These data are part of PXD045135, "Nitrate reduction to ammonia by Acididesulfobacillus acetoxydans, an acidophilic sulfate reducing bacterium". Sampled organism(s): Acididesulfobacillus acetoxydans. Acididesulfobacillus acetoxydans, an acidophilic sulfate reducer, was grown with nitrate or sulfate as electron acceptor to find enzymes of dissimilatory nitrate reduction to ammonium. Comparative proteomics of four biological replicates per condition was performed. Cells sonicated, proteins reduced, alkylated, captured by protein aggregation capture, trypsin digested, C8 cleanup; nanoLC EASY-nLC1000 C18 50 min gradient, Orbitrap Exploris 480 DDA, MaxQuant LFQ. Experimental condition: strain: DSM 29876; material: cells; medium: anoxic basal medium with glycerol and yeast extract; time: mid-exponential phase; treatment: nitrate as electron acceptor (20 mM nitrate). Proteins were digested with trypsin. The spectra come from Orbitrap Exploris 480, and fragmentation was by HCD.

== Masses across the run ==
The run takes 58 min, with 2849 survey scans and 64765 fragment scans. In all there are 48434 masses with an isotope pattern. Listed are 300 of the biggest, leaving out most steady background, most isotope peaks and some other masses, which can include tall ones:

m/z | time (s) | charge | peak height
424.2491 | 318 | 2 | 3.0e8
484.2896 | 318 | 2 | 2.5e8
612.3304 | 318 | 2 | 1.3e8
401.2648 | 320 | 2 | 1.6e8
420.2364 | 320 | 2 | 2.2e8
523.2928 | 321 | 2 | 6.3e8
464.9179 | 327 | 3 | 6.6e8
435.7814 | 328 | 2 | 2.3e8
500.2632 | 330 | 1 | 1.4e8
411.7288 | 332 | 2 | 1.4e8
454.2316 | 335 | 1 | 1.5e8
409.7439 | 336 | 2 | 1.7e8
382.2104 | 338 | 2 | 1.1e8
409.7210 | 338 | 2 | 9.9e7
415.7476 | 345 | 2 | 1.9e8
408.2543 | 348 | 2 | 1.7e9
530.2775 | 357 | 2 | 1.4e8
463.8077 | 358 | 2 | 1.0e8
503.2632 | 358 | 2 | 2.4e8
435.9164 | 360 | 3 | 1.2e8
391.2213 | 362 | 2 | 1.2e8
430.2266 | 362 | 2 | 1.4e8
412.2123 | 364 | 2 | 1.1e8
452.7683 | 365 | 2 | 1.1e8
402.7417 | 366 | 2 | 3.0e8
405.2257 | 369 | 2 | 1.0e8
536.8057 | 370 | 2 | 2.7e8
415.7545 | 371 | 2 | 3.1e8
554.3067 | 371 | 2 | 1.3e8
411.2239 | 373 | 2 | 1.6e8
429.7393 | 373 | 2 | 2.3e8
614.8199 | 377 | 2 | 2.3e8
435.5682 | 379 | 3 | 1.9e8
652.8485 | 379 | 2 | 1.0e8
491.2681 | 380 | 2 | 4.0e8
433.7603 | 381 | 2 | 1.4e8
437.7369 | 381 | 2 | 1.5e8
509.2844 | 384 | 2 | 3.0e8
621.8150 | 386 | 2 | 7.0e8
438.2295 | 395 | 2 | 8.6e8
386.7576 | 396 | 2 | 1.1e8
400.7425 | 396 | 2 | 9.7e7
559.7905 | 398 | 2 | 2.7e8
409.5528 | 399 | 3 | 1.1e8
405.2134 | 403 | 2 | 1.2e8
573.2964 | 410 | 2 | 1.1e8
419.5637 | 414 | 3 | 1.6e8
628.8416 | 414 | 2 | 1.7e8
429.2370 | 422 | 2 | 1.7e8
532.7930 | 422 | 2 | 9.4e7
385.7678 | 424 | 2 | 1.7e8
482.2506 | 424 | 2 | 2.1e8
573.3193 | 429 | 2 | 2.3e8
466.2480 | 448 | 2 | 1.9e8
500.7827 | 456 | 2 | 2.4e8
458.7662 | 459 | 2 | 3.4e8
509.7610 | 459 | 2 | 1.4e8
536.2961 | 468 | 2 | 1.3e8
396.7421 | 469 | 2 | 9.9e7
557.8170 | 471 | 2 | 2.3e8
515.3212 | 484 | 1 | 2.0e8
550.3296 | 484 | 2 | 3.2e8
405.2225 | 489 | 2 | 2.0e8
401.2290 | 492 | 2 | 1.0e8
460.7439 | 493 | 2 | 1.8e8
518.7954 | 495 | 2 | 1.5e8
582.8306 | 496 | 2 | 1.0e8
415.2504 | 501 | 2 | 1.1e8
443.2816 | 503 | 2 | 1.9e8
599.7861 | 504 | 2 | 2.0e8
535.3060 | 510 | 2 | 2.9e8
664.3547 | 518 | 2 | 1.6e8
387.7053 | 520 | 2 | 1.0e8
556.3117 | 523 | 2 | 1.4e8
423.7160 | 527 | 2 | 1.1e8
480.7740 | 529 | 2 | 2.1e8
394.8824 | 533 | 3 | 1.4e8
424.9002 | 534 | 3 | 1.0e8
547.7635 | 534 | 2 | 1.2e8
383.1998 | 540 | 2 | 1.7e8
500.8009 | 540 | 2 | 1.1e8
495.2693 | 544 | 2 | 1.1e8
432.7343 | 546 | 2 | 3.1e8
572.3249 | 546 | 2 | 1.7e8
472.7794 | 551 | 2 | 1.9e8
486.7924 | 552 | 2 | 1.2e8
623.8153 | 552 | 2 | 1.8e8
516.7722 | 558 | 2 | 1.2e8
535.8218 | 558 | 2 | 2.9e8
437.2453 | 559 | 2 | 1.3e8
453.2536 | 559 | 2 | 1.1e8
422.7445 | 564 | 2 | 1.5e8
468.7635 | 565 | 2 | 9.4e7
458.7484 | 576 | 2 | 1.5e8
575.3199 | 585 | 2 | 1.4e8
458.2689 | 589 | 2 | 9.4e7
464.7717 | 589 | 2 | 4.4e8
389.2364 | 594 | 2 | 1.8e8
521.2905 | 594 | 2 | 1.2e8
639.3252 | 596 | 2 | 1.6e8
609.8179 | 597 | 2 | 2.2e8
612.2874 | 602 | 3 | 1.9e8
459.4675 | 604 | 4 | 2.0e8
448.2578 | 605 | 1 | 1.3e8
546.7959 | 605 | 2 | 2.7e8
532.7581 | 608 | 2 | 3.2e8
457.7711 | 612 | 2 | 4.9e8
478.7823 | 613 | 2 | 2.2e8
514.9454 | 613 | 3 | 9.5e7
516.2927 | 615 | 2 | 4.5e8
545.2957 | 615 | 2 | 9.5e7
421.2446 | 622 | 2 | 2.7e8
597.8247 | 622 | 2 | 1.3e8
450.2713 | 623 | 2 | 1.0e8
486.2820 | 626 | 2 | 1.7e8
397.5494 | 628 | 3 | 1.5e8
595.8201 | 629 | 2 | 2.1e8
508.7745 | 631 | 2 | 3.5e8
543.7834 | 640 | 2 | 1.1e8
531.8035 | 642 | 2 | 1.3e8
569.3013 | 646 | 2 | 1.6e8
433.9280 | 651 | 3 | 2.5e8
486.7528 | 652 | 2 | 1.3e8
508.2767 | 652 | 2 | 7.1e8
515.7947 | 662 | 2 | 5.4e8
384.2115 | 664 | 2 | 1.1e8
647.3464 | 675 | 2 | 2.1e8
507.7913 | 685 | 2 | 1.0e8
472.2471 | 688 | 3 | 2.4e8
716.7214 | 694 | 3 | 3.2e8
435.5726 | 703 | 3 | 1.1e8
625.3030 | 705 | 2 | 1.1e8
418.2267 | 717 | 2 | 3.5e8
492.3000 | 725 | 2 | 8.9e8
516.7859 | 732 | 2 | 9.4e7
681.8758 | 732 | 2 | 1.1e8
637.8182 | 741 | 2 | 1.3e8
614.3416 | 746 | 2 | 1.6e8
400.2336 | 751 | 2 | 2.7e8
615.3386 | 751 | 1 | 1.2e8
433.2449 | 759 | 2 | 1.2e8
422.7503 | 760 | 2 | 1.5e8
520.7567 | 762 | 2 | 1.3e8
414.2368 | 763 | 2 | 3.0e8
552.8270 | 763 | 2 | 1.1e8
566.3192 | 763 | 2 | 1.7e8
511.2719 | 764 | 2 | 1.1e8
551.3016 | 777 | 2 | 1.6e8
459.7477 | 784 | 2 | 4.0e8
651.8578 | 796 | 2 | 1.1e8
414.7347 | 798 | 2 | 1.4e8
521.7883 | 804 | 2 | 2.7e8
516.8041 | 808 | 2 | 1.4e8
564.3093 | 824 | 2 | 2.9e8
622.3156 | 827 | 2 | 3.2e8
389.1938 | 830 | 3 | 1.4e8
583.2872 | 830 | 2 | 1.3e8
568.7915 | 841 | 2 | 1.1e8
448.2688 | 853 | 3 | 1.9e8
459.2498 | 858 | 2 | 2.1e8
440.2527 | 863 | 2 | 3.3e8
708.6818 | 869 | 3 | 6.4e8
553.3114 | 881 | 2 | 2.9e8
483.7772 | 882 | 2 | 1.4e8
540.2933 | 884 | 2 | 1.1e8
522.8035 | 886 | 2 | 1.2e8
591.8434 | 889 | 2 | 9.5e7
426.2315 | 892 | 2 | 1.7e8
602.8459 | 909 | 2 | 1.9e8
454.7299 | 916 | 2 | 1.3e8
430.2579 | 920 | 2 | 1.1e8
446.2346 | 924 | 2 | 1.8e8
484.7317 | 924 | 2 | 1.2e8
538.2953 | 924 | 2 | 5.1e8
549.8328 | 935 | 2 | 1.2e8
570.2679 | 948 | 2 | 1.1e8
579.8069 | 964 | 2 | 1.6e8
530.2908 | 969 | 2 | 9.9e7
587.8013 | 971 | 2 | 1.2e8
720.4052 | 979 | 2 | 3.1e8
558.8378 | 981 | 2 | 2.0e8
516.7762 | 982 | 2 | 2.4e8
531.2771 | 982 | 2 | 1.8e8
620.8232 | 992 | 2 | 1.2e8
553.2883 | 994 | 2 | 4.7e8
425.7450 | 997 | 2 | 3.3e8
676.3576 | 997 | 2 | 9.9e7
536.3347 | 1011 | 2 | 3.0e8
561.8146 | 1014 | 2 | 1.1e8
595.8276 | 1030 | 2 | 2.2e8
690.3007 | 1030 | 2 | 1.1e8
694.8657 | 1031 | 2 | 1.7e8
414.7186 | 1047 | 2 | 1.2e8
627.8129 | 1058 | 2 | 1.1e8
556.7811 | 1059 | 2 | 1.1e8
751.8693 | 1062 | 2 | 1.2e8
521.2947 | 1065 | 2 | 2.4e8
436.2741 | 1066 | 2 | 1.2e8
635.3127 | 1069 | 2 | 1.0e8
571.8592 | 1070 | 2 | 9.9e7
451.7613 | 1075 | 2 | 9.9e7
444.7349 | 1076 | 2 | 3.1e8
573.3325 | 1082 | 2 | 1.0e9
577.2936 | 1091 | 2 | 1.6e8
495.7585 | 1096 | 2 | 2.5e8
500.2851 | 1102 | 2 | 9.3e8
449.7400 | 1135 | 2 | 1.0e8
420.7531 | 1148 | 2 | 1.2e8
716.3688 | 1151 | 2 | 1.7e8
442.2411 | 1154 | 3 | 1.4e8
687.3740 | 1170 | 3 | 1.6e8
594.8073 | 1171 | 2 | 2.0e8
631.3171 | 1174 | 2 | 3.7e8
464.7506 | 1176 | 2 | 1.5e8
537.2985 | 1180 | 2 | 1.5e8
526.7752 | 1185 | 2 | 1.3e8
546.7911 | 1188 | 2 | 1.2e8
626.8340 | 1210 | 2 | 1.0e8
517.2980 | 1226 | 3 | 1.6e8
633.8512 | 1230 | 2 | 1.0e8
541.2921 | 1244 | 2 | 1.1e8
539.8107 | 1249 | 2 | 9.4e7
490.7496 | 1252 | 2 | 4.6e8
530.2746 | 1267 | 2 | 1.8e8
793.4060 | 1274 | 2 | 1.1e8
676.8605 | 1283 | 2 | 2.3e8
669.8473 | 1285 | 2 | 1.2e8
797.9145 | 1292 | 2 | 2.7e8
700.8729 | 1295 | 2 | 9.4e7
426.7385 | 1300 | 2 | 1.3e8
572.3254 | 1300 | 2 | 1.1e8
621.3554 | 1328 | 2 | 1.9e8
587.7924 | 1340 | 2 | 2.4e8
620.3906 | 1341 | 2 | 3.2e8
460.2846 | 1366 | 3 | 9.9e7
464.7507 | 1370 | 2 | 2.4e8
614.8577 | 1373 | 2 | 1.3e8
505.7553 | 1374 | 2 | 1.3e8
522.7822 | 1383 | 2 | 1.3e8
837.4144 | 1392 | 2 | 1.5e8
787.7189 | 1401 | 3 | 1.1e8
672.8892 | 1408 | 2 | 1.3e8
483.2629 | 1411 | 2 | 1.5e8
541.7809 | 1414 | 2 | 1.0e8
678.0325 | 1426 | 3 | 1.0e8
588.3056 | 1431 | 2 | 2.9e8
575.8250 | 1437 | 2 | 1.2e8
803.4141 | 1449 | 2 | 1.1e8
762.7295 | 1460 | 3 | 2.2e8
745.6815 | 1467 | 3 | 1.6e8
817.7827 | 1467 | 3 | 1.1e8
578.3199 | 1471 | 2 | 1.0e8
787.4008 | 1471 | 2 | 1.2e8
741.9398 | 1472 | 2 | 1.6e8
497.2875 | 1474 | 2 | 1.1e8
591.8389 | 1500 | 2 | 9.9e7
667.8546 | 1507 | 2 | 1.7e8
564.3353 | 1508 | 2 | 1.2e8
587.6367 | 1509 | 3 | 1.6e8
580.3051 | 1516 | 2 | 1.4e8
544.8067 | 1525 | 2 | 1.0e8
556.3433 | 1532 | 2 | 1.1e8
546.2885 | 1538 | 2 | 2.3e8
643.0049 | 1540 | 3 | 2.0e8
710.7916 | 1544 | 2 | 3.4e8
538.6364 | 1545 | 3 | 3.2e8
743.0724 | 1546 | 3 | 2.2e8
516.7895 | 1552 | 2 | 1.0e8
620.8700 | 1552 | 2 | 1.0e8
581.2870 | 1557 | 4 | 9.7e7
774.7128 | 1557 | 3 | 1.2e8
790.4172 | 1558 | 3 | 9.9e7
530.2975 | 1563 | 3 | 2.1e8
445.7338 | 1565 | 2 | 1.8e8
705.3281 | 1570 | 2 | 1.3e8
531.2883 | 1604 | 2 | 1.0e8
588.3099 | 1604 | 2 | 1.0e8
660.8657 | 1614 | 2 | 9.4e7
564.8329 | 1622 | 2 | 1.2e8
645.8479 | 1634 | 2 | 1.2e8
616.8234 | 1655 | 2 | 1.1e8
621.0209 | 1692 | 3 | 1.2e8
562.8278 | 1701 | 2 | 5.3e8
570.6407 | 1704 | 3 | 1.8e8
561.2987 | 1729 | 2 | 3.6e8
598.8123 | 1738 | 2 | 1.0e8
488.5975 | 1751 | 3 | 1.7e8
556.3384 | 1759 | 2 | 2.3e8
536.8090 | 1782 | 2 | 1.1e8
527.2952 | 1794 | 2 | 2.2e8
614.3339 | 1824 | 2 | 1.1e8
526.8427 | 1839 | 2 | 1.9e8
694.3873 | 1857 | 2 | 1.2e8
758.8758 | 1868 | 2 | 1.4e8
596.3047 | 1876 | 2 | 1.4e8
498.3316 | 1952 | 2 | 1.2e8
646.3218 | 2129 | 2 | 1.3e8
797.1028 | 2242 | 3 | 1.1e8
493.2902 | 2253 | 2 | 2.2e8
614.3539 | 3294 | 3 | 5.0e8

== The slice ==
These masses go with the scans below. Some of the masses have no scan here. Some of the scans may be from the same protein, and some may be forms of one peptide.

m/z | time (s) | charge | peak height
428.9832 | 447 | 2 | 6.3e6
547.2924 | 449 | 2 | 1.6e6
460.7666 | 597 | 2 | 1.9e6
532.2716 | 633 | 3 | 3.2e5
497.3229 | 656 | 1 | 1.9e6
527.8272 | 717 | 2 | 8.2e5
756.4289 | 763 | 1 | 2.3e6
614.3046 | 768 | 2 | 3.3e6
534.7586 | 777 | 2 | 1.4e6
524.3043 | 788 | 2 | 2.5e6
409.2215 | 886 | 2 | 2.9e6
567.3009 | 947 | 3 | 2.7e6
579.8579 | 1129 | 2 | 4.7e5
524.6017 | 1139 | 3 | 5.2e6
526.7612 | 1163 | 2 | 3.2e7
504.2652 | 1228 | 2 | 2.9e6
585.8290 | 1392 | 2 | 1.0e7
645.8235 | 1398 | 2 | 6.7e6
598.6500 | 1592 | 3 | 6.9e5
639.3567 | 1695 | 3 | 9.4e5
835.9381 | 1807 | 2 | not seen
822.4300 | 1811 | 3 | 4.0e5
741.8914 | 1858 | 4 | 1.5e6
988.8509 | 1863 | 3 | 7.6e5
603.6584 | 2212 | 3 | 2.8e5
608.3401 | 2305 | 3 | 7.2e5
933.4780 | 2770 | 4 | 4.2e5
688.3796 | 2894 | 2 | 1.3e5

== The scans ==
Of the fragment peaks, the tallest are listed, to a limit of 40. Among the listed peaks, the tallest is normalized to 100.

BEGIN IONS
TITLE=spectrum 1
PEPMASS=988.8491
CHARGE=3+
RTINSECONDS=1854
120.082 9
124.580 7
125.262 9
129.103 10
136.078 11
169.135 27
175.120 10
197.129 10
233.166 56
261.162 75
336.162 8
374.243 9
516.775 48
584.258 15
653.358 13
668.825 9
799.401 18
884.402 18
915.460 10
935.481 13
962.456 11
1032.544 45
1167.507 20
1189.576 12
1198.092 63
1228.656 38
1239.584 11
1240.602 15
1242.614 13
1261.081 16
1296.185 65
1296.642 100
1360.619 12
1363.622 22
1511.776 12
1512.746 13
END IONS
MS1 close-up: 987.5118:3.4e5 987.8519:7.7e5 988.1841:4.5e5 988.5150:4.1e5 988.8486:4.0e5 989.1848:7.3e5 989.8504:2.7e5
Marked peaks:
  175.120 y1 +R
  653.358 y5
  935.481 y8 +PGQ
  1032.544 y9 +P
  516.775 y9²⁺
  1228.656 y11 +PV
  1511.776 y14 +PAD
  1198.092 y22²⁺
  261.162 b2 +FI
  374.243 b3 +I
  1189.576 y22-NH3²⁺
  233.166 a2
  169.135 int PV-CO
  197.129 int PV
  120.082 imm F
ID: FIIPVPNGFTETHPADPVPPGQPHPFR (90%)

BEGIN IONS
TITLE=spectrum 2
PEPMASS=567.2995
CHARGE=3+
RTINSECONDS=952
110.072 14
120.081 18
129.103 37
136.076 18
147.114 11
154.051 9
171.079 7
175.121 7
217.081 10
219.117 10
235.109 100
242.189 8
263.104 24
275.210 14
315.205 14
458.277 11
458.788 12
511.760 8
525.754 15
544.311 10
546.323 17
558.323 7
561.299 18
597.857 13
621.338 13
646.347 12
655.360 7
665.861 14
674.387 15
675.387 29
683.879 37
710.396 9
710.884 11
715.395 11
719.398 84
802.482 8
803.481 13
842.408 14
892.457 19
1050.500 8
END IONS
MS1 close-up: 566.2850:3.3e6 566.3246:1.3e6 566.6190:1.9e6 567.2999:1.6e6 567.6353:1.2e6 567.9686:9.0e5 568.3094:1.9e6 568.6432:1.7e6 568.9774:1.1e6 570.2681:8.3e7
Marked peaks:
  147.114 y1 +K
  275.210 y2 +K
  597.857 y10²⁺
  655.360 y11²⁺ +D
  683.879 y12²⁺ +G
  719.398 y13²⁺ +A
  263.104 b2 +DF
  129.103 y1-H2O
  710.396 y13-H2O²⁺
  710.884 y13-NH3²⁺
  235.109 a2
  561.299 parent-H2O³⁺
  242.189 int IK
  110.072 imm H
  120.081 imm F
ID: DFAGDDRVIDAHIKK (90%)

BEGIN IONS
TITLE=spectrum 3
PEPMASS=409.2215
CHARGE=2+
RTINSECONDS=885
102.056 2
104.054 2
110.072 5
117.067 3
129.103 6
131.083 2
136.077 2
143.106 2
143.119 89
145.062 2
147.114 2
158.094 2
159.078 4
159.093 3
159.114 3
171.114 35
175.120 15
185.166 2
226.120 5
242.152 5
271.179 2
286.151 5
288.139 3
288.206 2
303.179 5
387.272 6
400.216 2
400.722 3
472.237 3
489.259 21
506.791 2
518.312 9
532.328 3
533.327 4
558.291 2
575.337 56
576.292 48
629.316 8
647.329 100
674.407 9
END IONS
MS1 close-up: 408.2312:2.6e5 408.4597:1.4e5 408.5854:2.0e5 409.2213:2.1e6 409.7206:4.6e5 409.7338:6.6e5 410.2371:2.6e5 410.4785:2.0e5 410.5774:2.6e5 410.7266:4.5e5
Marked peaks:
  175.120 y1 +R
  303.179 y2 +Q
  489.259 y3 +W
  576.292 y4 +S
  647.329 y5 +A
  171.114 b2 +GL
  242.152 b3 +A
  158.094 y1-NH3
  286.151 y2-NH3
  472.237 y3-NH3
  629.316 y5-H2O
  143.119 a2
  400.216 parent-H2O²⁺
  131.083 int AS-CO
  159.078 int AS
  159.093 imm W
ID: GLASWQR (99%)

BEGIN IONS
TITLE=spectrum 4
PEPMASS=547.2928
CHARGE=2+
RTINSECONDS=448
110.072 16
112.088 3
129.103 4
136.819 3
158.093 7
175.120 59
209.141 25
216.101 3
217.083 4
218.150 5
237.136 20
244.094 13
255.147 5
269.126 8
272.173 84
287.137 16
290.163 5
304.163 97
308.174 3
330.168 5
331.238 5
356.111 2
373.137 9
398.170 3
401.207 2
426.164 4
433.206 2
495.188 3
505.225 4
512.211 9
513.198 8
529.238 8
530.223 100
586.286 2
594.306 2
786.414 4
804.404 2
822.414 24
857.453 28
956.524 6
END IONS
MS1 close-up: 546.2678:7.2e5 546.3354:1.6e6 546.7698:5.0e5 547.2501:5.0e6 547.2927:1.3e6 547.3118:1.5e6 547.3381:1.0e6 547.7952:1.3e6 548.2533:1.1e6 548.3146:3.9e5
Marked peaks:
  175.120 y1 +R
  272.173 y2 +P
  786.414 y7
  857.453 y8 +A
  956.524 y9 +V
  237.136 b2 +HV
  308.174 b3 +A
  594.306 b6 +GTQ
  822.414 b8 +LD
  158.093 y1-NH3
  255.147 y2-NH3
  290.163 b3-H2O
  804.404 b8-H2O
  209.141 a2
  269.126 int GTQ-H2O
  287.137 int GTQ
  110.072 imm H
  112.088 imm R-NH3
ID: HVAGTQLDPR (99%)

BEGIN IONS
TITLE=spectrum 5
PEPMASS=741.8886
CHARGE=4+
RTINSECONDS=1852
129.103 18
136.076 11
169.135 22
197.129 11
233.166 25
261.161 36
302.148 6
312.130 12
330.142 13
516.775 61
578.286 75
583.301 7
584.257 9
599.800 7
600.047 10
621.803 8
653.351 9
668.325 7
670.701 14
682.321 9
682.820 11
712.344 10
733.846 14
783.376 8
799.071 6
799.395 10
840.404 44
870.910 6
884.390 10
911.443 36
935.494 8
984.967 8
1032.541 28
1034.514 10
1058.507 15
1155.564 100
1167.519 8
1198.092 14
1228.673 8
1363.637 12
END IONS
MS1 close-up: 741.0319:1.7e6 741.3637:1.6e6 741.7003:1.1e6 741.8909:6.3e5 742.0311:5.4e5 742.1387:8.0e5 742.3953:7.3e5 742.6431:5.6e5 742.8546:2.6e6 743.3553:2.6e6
Same neutral mass as scan 1, at another charge and at about the same time. The peaks in common include that scan's b2, y5, y8, y9, y9²⁺, y11 and y22²⁺.
Marked peaks:
  653.351 y5
  935.494 y8 +PGQ
  1032.541 y9 +P
  516.775 y9²⁺
  1228.673 y11 +PV
  1198.092 y22²⁺
  799.071 y22³⁺
  261.161 b2 +FI
  233.166 a2
ID: FIIPVPNGFTETHPADPVPPGQPHPFR (60%)

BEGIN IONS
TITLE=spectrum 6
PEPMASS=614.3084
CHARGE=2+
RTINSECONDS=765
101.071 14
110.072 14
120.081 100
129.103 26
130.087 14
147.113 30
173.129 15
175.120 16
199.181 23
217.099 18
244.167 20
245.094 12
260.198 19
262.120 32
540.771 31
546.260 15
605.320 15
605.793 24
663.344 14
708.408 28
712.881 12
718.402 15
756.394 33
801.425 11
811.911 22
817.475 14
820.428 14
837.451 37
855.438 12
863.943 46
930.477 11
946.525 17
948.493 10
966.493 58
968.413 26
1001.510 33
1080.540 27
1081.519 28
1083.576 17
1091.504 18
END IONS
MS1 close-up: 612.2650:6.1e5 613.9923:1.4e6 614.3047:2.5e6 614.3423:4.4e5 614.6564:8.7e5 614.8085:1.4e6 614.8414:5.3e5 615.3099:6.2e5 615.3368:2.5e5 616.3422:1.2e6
Marked peaks:
  147.113 y1 +K
  260.198 y2 +L
  708.408 y5 +YRE
  837.451 y6 +E
  966.493 y7 +E
  1080.540 y8 +N
  540.771 y8²⁺
  262.120 b2 +FN
  968.413 b7
  129.103 y1-H2O
  130.087 y1-NH3
  820.428 y6-NH3
  245.094 b2-NH3
  605.793 parent-NH3²⁺
  120.081 imm F
ID: FNEEYRELK (99%)
Looks chimeric with: ISQSVNQHEVLNMGKR (3+), giving y1 175.120, y5 605.320, y6 718.402, y7 817.475, y8 946.525, y9 1083.576

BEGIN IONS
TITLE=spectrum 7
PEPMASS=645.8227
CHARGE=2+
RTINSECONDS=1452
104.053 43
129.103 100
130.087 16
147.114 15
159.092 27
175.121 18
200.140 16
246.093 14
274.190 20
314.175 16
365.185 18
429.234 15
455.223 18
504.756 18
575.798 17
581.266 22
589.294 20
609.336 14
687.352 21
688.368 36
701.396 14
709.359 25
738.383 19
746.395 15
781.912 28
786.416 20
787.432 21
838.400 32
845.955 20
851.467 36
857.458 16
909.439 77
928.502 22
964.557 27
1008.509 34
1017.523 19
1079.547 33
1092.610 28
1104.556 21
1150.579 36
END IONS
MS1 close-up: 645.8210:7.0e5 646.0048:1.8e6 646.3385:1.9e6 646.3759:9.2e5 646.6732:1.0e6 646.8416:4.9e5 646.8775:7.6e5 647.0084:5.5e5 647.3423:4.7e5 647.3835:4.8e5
Marked peaks:
  175.121 y1 +R
  274.190 y2 +V
  589.294 y5 +AED
  688.368 y6 +V
  787.432 y7 +V
  1017.523 y9 +TE
  1104.556 y10 +S
  159.092 imm W
ID: WSTEVVAEDVR (99%)
Looks chimeric with: MNKAELVAAVAEKTDMSK (3+), giving y1 147.114, b2 246.093, y3 365.185, b6 687.352, y6 709.359, b7 786.416, y7 838.400, b8 857.458, y8 909.439, y9 1008.509, y10 1079.547, y11 1150.579

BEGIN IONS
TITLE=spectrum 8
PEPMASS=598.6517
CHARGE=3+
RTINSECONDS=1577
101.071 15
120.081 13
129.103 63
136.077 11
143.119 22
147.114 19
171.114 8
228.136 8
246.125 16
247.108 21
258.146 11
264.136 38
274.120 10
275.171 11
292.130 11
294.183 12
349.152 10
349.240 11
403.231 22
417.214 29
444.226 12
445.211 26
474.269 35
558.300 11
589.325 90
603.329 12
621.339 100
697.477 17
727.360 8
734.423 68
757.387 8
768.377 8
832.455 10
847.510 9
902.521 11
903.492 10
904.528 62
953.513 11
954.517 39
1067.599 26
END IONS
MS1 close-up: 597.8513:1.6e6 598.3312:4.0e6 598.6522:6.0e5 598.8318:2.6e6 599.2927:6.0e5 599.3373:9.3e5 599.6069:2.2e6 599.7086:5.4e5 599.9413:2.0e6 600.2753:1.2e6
Marked peaks:
  603.329 y5
  832.455 y7 +TK
  171.114 b2 +GL
  228.136 b3 +G
  143.119 a2
  120.081 imm F
  136.077 imm Y
ID: GLGLGADDYVTKPFSPR isolated at M+1 (50%)

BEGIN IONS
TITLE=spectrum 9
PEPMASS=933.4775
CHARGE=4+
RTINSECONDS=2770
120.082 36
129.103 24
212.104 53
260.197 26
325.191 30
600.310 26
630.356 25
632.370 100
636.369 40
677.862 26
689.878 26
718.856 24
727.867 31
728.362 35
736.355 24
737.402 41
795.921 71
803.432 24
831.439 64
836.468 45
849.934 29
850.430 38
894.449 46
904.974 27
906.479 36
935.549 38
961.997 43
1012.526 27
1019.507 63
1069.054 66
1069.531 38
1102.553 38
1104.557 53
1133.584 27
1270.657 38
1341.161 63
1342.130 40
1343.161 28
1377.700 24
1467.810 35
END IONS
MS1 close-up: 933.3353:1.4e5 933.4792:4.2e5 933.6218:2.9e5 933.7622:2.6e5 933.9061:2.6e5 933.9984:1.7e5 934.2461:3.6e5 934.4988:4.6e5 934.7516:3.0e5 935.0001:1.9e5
Marked peaks: nothing assigned
ID: no peptide assigned

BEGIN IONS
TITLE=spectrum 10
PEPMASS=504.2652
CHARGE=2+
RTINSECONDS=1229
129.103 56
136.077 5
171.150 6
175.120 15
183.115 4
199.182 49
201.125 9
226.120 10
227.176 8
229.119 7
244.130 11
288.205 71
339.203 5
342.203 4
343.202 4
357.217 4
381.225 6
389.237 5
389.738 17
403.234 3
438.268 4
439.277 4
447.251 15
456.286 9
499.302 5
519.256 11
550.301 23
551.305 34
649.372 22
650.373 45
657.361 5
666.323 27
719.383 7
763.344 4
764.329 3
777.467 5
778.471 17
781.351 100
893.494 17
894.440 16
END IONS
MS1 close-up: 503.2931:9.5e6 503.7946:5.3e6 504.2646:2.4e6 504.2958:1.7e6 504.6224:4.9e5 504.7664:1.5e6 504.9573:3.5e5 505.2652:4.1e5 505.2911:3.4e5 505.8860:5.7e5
Marked peaks:
  175.120 y1 +R
  519.256 y4 +TNE
  666.323 y5 +F
  781.351 y6 +D
  894.440 y7 +I
  227.176 b2 +LI
  342.203 b3 +D
  763.344 y6-H2O
  764.329 y6-NH3
  199.182 a2
ID: LIDFTNER (99%)
Looks chimeric with: LDKVFDLR (2+), giving b2 229.119, y2 288.205, b3 357.217, y3 403.234, b4 456.286, y4 550.301, y5 649.372, y6 777.467

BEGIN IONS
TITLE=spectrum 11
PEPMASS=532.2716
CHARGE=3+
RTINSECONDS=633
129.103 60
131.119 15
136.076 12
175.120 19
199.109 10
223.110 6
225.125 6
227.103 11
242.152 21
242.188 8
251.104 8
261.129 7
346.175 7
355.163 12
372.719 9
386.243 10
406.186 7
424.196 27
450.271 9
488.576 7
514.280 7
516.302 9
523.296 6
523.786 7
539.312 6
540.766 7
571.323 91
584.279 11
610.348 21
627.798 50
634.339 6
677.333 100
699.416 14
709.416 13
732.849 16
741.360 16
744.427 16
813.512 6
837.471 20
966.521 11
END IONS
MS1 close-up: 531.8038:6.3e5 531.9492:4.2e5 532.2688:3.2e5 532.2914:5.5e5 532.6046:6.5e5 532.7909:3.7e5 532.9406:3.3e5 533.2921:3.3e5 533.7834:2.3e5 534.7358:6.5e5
Marked peaks:
  175.120 y1 +R
  516.302 y4 +GQR
  540.766 y9²⁺
  584.279 y10²⁺ +S
  627.798 y11²⁺ +S
  677.333 y12²⁺ +V
  741.360 y13²⁺ +Q
  242.152 b2 +IQ
  732.849 y13-NH3²⁺
  225.125 b2-NH3
  136.076 imm Y
ID: IQVSSYTGQDGQRR (99%)

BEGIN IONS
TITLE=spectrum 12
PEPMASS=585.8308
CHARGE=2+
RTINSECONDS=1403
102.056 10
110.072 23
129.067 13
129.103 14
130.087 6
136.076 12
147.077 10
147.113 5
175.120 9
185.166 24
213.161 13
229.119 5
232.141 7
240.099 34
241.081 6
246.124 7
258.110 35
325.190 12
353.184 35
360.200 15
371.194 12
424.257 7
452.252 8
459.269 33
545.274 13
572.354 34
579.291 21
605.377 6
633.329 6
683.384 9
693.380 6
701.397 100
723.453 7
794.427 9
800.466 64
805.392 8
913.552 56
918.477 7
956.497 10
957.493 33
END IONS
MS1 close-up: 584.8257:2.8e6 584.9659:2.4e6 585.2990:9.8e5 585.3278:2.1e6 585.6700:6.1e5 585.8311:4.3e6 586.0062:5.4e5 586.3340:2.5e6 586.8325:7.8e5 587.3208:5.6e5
Marked peaks:
  175.120 y1 +R
  232.141 y2 +G
  360.200 y3 +Q
  459.269 y4 +V
  572.354 y5 +I
  701.397 y6 +E
  800.466 y7 +V
  913.552 y8 +L
  258.110 b2 +EQ
  371.194 b3 +L
  683.384 y6-H2O
  240.099 b2-H2O
  241.081 b2-NH3
  353.184 b3-H2O
  452.252 b4-H2O
  794.427 b7-NH3
  102.056 a1
  185.166 int LV-CO
  213.161 int LV
  229.119 int VE
ID: EQLVEIVQGR (99%)

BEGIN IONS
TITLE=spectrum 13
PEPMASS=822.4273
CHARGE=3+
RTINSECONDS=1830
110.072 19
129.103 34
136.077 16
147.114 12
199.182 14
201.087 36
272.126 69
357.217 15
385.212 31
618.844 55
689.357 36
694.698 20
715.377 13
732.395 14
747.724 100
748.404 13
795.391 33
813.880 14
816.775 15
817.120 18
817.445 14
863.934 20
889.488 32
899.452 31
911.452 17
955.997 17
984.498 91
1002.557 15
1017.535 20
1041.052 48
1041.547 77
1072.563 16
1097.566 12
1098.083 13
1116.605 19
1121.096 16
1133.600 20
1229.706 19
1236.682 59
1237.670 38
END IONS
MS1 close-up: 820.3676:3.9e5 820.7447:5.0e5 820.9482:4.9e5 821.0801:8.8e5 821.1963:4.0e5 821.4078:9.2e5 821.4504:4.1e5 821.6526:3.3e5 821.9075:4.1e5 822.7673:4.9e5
Marked peaks:
  147.114 y1 +K
  689.357 y11²⁺
  795.391 y13²⁺ +PD
  863.934 y14²⁺ +H
  899.452 y15²⁺ +A
  955.997 y16²⁺ +I
  984.498 y17²⁺ +G
  1041.052 y18²⁺ +I
  1097.566 y19²⁺ +L
  201.087 b2 +AE
  272.126 b3 +A
  385.212 b4 +L
  129.103 y1-H2O
  357.217 a4
  110.072 imm H
  1041.547 y18²⁺ iso1
ID: AEALIGIAHPDFRDELIQEAEK (90%)

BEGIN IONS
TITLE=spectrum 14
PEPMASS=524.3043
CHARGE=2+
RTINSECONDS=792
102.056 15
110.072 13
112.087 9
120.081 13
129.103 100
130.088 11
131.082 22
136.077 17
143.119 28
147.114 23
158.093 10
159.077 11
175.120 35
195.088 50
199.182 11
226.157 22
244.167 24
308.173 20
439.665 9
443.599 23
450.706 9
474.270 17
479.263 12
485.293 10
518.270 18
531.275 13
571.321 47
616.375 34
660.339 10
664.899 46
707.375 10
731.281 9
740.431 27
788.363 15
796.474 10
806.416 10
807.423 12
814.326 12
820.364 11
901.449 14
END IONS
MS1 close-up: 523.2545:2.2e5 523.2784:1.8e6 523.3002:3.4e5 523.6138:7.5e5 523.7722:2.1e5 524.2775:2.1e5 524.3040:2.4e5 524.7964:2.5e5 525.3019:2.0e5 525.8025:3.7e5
Marked peaks:
  147.114 y1 +K
  244.167 y2 +P
  740.431 y7
  195.088 b2 +GH
  308.173 b3 +I
  129.103 y1-H2O
  130.088 y1-NH3
  226.157 y2-H2O
  110.072 imm H
ID: GHIPNVSVPK (90%)

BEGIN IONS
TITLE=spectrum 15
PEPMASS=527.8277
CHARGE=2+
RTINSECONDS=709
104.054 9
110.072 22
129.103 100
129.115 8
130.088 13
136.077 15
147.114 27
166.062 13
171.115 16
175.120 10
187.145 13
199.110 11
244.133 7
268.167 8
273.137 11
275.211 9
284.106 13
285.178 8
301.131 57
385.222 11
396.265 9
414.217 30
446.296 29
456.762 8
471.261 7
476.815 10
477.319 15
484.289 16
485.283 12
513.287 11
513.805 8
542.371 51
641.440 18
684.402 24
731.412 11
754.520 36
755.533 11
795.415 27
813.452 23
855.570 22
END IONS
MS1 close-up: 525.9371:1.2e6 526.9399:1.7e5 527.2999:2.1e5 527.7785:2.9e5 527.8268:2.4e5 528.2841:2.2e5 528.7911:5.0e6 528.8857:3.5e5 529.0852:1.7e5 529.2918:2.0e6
Marked peaks:
  147.114 y1 +K
  275.211 y2 +K
  542.371 y5 +PGL
  641.440 y6 +V
  754.520 y7 +L
  446.296 y8²⁺ +H
  301.131 b2 +YH
  414.217 b3 +L
  513.287 b4 +V
  129.103 y1-H2O
  130.088 y1-NH3
  273.137 a2
  171.115 int GL
  268.167 int PGL
  396.265 int PGLK
  110.072 imm H
  136.077 imm Y
ID: YHLVPGLKK (99%)

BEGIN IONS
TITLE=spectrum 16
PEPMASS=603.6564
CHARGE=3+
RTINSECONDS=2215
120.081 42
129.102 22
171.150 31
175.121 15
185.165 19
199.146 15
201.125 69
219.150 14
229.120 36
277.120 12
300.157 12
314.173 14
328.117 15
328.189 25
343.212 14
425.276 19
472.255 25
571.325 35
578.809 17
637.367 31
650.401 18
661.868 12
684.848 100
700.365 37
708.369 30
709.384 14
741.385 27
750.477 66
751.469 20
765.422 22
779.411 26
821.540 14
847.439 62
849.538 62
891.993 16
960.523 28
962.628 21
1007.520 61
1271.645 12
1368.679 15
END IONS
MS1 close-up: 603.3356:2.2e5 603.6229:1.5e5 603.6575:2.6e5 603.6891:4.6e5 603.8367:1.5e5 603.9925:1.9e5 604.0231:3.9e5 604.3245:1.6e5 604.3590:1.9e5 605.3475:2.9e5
Marked peaks:
  650.401 y5
  765.422 y6 +D
  578.809 y9²⁺ +DYL
  1271.645 y10 +D
  1368.679 y11 +P
  684.848 y11²⁺
  741.385 y12²⁺ +L
  229.120 b2 +DI
  328.189 b3 +V
  129.102 y1-H2O
  201.125 a2
  328.117 int PDD
  120.081 imm F
ID: DIVLPDDYLDFSLRK (99%)
Looks chimeric with: RQLAPAIVLFEVEAPR (3+), giving y1 175.121, y3 343.212, y4 472.255, y5 571.325, y6 700.365, y7 847.439, b8 849.538, y8 960.523, b9 962.628

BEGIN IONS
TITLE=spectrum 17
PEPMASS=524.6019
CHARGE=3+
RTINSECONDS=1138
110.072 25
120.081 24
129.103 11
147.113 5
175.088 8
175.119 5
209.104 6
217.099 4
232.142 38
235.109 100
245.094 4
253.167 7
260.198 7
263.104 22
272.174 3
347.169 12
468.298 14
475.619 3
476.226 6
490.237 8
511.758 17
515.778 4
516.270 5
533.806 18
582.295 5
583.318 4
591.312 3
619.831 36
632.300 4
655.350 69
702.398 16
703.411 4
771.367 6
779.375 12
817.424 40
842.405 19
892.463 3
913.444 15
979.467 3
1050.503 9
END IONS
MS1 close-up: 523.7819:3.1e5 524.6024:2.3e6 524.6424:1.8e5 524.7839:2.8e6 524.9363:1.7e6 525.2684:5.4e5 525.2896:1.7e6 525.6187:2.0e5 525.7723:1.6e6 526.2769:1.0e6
Relative to scan 2, the neutral mass is about 128.09 Da lighter. Shared peaks include that scan's b2 and y1. Shifted by that mass, divided by the ion's charge: that scan's y10²⁺ to 533.806 (y9²⁺ here), y12²⁺ to 619.831 (y11²⁺ here), y13²⁺ to 655.350 (y12²⁺ here).
Marked peaks:
  147.113 y1 +K
  260.198 y2 +I
  468.298 y4 +AH
  583.318 y5 +D
  533.806 y9²⁺
  619.831 y11²⁺ +GD
  655.350 y12²⁺ +A
  263.104 b2 +DF
  129.103 y1-H2O
  245.094 b2-H2O
  235.109 a2
  209.104 int AH
  110.072 imm H
  120.081 imm F
ID: DFAGDDRVIDAHIK (99%)
Looks chimeric with: LRFGLDDGR (2+), giving y1 175.119, y2 232.142, y3 347.169, y6 632.300, b6 702.398, y7 779.375, b7 817.424

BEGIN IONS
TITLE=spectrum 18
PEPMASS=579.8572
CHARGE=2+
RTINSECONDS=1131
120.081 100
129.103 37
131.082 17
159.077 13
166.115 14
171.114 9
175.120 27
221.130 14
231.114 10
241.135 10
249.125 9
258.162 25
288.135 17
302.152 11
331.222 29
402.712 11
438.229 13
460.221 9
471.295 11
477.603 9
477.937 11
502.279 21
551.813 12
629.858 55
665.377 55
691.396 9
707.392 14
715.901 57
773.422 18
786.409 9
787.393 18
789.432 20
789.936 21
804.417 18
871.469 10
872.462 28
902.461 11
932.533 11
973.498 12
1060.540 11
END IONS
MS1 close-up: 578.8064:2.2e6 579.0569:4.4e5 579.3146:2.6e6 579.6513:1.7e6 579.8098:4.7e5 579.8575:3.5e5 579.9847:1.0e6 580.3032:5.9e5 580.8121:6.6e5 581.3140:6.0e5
Marked peaks:
  175.120 y1 +R
  691.396 y6
  932.533 y9 +GAL
ID: LLGALAKYPGR (90%)

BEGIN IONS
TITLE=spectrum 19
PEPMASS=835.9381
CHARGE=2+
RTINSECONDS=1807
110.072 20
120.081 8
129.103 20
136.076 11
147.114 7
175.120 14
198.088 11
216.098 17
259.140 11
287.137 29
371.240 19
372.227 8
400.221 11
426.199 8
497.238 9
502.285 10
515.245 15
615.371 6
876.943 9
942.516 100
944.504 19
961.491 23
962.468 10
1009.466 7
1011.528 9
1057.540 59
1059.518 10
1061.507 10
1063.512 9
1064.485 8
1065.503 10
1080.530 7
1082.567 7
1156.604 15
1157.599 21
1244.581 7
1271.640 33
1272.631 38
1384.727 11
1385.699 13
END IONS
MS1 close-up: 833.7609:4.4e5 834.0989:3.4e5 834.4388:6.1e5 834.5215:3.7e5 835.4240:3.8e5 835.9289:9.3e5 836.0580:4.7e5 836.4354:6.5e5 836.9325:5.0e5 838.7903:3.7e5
Marked peaks:
  175.120 y1 +R
  371.240 y3 +PV
  502.285 y4 +M
  615.371 y5 +I
  942.516 y8 +PTE
  1057.540 y9 +D
  1156.604 y10 +V
  1271.640 y11 +D
  1384.727 y12 +L
  216.098 b3 +ASG
  287.137 b4 +A
  400.221 b5 +L
  515.245 b6 +D
  198.088 b3-H2O
  497.238 b6-H2O
  259.140 a4
  372.227 a5
  1157.599 y10 iso1
ID: ASGALDVDPTEIMPVR (90%)

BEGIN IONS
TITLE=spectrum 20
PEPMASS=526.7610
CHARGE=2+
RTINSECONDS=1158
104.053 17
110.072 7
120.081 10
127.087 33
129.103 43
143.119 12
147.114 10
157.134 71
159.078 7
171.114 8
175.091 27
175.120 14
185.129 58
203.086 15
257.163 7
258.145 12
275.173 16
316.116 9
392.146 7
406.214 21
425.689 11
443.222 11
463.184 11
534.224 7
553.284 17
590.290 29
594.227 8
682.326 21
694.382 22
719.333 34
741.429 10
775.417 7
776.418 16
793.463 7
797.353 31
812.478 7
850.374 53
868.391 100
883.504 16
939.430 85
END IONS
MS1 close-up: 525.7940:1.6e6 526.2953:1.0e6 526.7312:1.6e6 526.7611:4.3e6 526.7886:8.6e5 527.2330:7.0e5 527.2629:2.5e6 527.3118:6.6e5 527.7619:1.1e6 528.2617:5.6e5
Marked peaks:
  147.114 y1 +K
  275.173 y2 +Q
  406.214 y3 +M
  553.284 y4 +F
  682.326 y5 +E
  797.353 y6 +D
  868.391 y7 +A
  939.430 y8 +A
  185.129 b2 +IA
  129.103 y1-H2O
  257.163 y2-H2O
  258.145 y2-NH3
  850.374 y7-H2O
  425.689 y7-H2O²⁺
  157.134 a2
  316.116 int ADE
  392.146 int DEF
  463.184 int ADEF
  104.053 imm M
  120.081 imm F
ID: IAADEFMQK (99%)

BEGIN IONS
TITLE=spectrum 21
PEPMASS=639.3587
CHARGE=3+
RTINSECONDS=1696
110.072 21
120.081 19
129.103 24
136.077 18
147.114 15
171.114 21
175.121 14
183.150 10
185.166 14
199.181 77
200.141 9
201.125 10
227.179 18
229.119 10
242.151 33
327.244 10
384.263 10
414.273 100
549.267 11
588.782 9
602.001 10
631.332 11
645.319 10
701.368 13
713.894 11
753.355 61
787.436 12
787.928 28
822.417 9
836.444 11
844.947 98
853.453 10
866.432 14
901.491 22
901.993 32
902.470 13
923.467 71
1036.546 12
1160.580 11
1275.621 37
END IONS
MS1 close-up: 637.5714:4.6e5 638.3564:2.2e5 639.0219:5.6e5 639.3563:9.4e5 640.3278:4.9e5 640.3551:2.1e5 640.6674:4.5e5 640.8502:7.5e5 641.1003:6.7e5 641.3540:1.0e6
Marked peaks:
  147.114 y1 +K
  414.273 y4 +PGL
  713.894 y12²⁺
  787.436 y13²⁺ +F
  844.947 y14²⁺ +D
  901.491 y15²⁺ +I
  227.179 b2 +LI
  645.319 b10²⁺
  129.103 y1-H2O
  836.444 y14-NH3²⁺
  199.181 a2
  171.114 int GL
  201.125 int ID-CO
  229.119 int ID
  110.072 imm H
  120.081 imm F
  136.077 imm Y
  901.993 y15²⁺ iso1
ID: LIDFTNERYHLVPGLK isolated at M+1 (90%)

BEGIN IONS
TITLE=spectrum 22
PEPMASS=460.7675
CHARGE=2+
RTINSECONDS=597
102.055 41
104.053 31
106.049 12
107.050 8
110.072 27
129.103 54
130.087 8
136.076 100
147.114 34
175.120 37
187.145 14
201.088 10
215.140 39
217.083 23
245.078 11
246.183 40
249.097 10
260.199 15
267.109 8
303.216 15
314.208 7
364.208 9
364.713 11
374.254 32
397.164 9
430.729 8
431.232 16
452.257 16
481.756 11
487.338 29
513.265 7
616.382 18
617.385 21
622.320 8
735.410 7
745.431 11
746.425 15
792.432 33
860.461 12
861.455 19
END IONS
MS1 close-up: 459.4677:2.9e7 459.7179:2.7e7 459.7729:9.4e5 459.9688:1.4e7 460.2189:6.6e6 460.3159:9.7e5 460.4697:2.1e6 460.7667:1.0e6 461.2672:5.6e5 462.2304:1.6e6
Marked peaks:
  147.114 y1 +K
  622.320 y5
  735.410 y6 +L
  792.432 y7 +G
  129.103 y1-H2O
  130.087 y1-NH3
  452.257 parent-NH3²⁺
  102.055 imm E
ID: KGLFEQAK (90%)
Looks chimeric with: MQHEANYTDEELAKR (4+), giving y1 175.120, y2 303.216, y3 374.254, b3 397.164, y4 487.338, y5 616.382

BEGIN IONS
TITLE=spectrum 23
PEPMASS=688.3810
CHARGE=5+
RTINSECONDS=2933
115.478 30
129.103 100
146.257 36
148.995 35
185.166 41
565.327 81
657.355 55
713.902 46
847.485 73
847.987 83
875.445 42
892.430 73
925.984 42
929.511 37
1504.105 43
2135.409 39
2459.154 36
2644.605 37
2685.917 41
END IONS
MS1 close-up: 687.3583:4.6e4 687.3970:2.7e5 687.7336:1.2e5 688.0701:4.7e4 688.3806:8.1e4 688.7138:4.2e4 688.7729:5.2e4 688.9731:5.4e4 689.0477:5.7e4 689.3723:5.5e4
Marked peaks: nothing assigned
ID: not identified

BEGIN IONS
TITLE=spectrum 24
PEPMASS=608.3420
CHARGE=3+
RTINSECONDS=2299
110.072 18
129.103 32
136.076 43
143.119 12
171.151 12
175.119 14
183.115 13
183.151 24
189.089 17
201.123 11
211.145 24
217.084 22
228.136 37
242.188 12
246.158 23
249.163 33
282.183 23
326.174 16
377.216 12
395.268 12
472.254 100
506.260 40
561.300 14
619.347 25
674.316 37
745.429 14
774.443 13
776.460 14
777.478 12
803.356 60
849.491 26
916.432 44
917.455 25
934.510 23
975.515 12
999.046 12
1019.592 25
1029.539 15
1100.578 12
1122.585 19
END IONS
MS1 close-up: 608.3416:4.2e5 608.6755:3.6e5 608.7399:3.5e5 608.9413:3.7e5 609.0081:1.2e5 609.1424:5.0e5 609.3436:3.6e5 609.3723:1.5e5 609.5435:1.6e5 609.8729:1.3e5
Marked peaks:
  175.119 y1 +R
  246.158 y2 +A
  472.254 y4 +PE
  674.316 y6 +SD
  803.356 y7 +E
  916.432 y8 +L
  1029.539 y9 +I
  1100.578 y10 +A
  228.136 b3 +GAV
  506.260 y9-H2O²⁺
  776.460 b9-H2O
  183.151 int PL-CO
  211.145 int PL
  282.183 int APL
  395.268 int PLAI
ID: GAVLTAPLAILESDPEAR (99%)
Looks chimeric with: TDIYLDPLIKPLGVNHKFGAEVLETTR (5+), giving b2 217.084, y3 377.216, y5 619.347, y9 975.515, y10 1122.585

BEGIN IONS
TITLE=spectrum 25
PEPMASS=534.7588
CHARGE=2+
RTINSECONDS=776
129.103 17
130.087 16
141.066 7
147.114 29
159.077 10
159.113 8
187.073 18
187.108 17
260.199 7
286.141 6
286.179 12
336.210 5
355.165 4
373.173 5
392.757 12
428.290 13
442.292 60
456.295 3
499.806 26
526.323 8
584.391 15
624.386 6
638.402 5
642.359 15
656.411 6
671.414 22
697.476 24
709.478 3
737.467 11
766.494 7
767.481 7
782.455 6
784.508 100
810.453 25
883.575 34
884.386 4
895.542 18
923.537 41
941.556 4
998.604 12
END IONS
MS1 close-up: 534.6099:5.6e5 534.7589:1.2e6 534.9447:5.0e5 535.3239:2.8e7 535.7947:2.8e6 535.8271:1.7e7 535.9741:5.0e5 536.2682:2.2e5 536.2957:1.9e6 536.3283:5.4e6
Marked peaks:
  147.114 y1 +K
  884.386 y7
  129.103 y1-H2O
  130.087 y1-NH3
ID: IAADEFM(+15.99)QK (90%)
Looks chimeric with: ADVSLRPALK (2+), giving b2 187.073, y2 260.199, b3 286.141, b4 373.173, y4 428.290, y5 584.391, b6 642.359, y6 697.476, y7 784.508, b8 810.453, y8 883.575, b9 923.537, y9 998.604

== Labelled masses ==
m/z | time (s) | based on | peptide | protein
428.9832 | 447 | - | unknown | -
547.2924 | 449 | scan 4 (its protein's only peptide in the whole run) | HVAGTQLDPR | Cyclic di-GMP phosphodiesterase response regulator RpfG (A0A8S0VVH9) (rests on one peptide)
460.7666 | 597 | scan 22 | KGLFEQAK | HTH-type transcriptional regulatory protein TyrR (A0A8S0Y3K2)
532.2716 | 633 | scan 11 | IQVSSYTGQDGQRR | Single-stranded DNA-binding protein (A0A8S0W6F2)
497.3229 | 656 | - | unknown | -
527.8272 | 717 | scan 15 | YHLVPGLKK | Uncharacterized protein (A0A8S0W938)
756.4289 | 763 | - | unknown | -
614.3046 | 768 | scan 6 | FNEEYRELK | Uncharacterized protein (A0A8S0W938)
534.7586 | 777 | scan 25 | IAADEFM(+15.99)QK | Phosphate-binding protein (A0A8S0VW57)
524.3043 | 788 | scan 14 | GHIPNVSVPK | Alcohol dehydrogenase (A0A8S0VXU3)
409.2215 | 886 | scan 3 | GLASWQR | Probable butyrate:acetyl-CoA coenzyme A-transferase (A0A8S0WH28)
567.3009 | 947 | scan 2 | DFAGDDRVIDAHIKK | Stage 0 sporulation protein A homolog (A0A8S0WF36)
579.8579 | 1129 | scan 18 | LLGALAKYPGR | Stage 0 sporulation protein A homolog (A0A8S0WF36)
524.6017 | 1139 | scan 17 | DFAGDDRVIDAHIK | Stage 0 sporulation protein A homolog (A0A8S0WF36)
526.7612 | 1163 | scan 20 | IAADEFMQK | Phosphate-binding protein (A0A8S0VW57)
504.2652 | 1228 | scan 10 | LIDFTNER | Uncharacterized protein (A0A8S0W938)
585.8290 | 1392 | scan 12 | EQLVEIVQGR | Stage 0 sporulation protein A homolog (A0A8S0WF36)
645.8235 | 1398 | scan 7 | WSTEVVAEDVR | Single-stranded DNA-binding protein (A0A8S0W6F2)
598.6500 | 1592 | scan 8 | GLGLGADDYVTKPFSPR isolated at M+1 (uncertain) | Stage 0 sporulation protein A homolog (A0A8S0WF36), if the peptide is right
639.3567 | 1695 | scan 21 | LIDFTNERYHLVPGLK isolated at M+1 | Uncharacterized protein (A0A8S0W938)
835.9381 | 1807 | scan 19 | ASGALDVDPTEIMPVR | Uncharacterized protein (A0A8S0W938)
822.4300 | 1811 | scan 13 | AEALIGIAHPDFRDELIQEAEK | Probable butyrate:acetyl-CoA coenzyme A-transferase (A0A8S0WH28)
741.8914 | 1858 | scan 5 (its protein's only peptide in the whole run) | FIIPVPNGFTETHPADPVPPGQPHPFR (uncertain) | dnaA, if the peptide is right (rests on one peptide)
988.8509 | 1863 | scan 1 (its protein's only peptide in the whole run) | FIIPVPNGFTETHPADPVPPGQPHPFR | dnaA (rests on one peptide)
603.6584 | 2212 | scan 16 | DIVLPDDYLDFSLRK | Nucleoside phosphorylase domain protein (A0A8S0X675)
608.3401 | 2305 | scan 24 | GAVLTAPLAILESDPEAR | Probable butyrate:acetyl-CoA coenzyme A-transferase (A0A8S0WH28)
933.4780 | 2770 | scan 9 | unknown | -
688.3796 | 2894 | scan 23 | unknown | -

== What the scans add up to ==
- Scans 2, 12, 17 and 18: 4 peptides of Stage 0 sporulation protein A homolog (DEACI_1295, A0A8S0WF36). These scans cover residues 160-170 and 175-199 of its 230 residues. Scan 8 may belong here too.
- Scans 3, 13 and 24: 3 peptides of Probable butyrate:acetyl-CoA coenzyme A-transferase (DEACI_2849, A0A8S0WH28). These scans cover residues 56-73 and 406-434 of its 444 residues.
- Scans 6, 10, 15, 19 and 21: 5 peptides of Uncharacterized protein (DEACI_2983, A0A8S0W938). These scans cover residues 18-50 and 163-171 of its 180 residues.
- Scans 7 and 11: 2 peptides of Single-stranded DNA-binding protein (DEACI_0417, A0A8S0W6F2). These scans cover residues 77-101 of its 145 residues.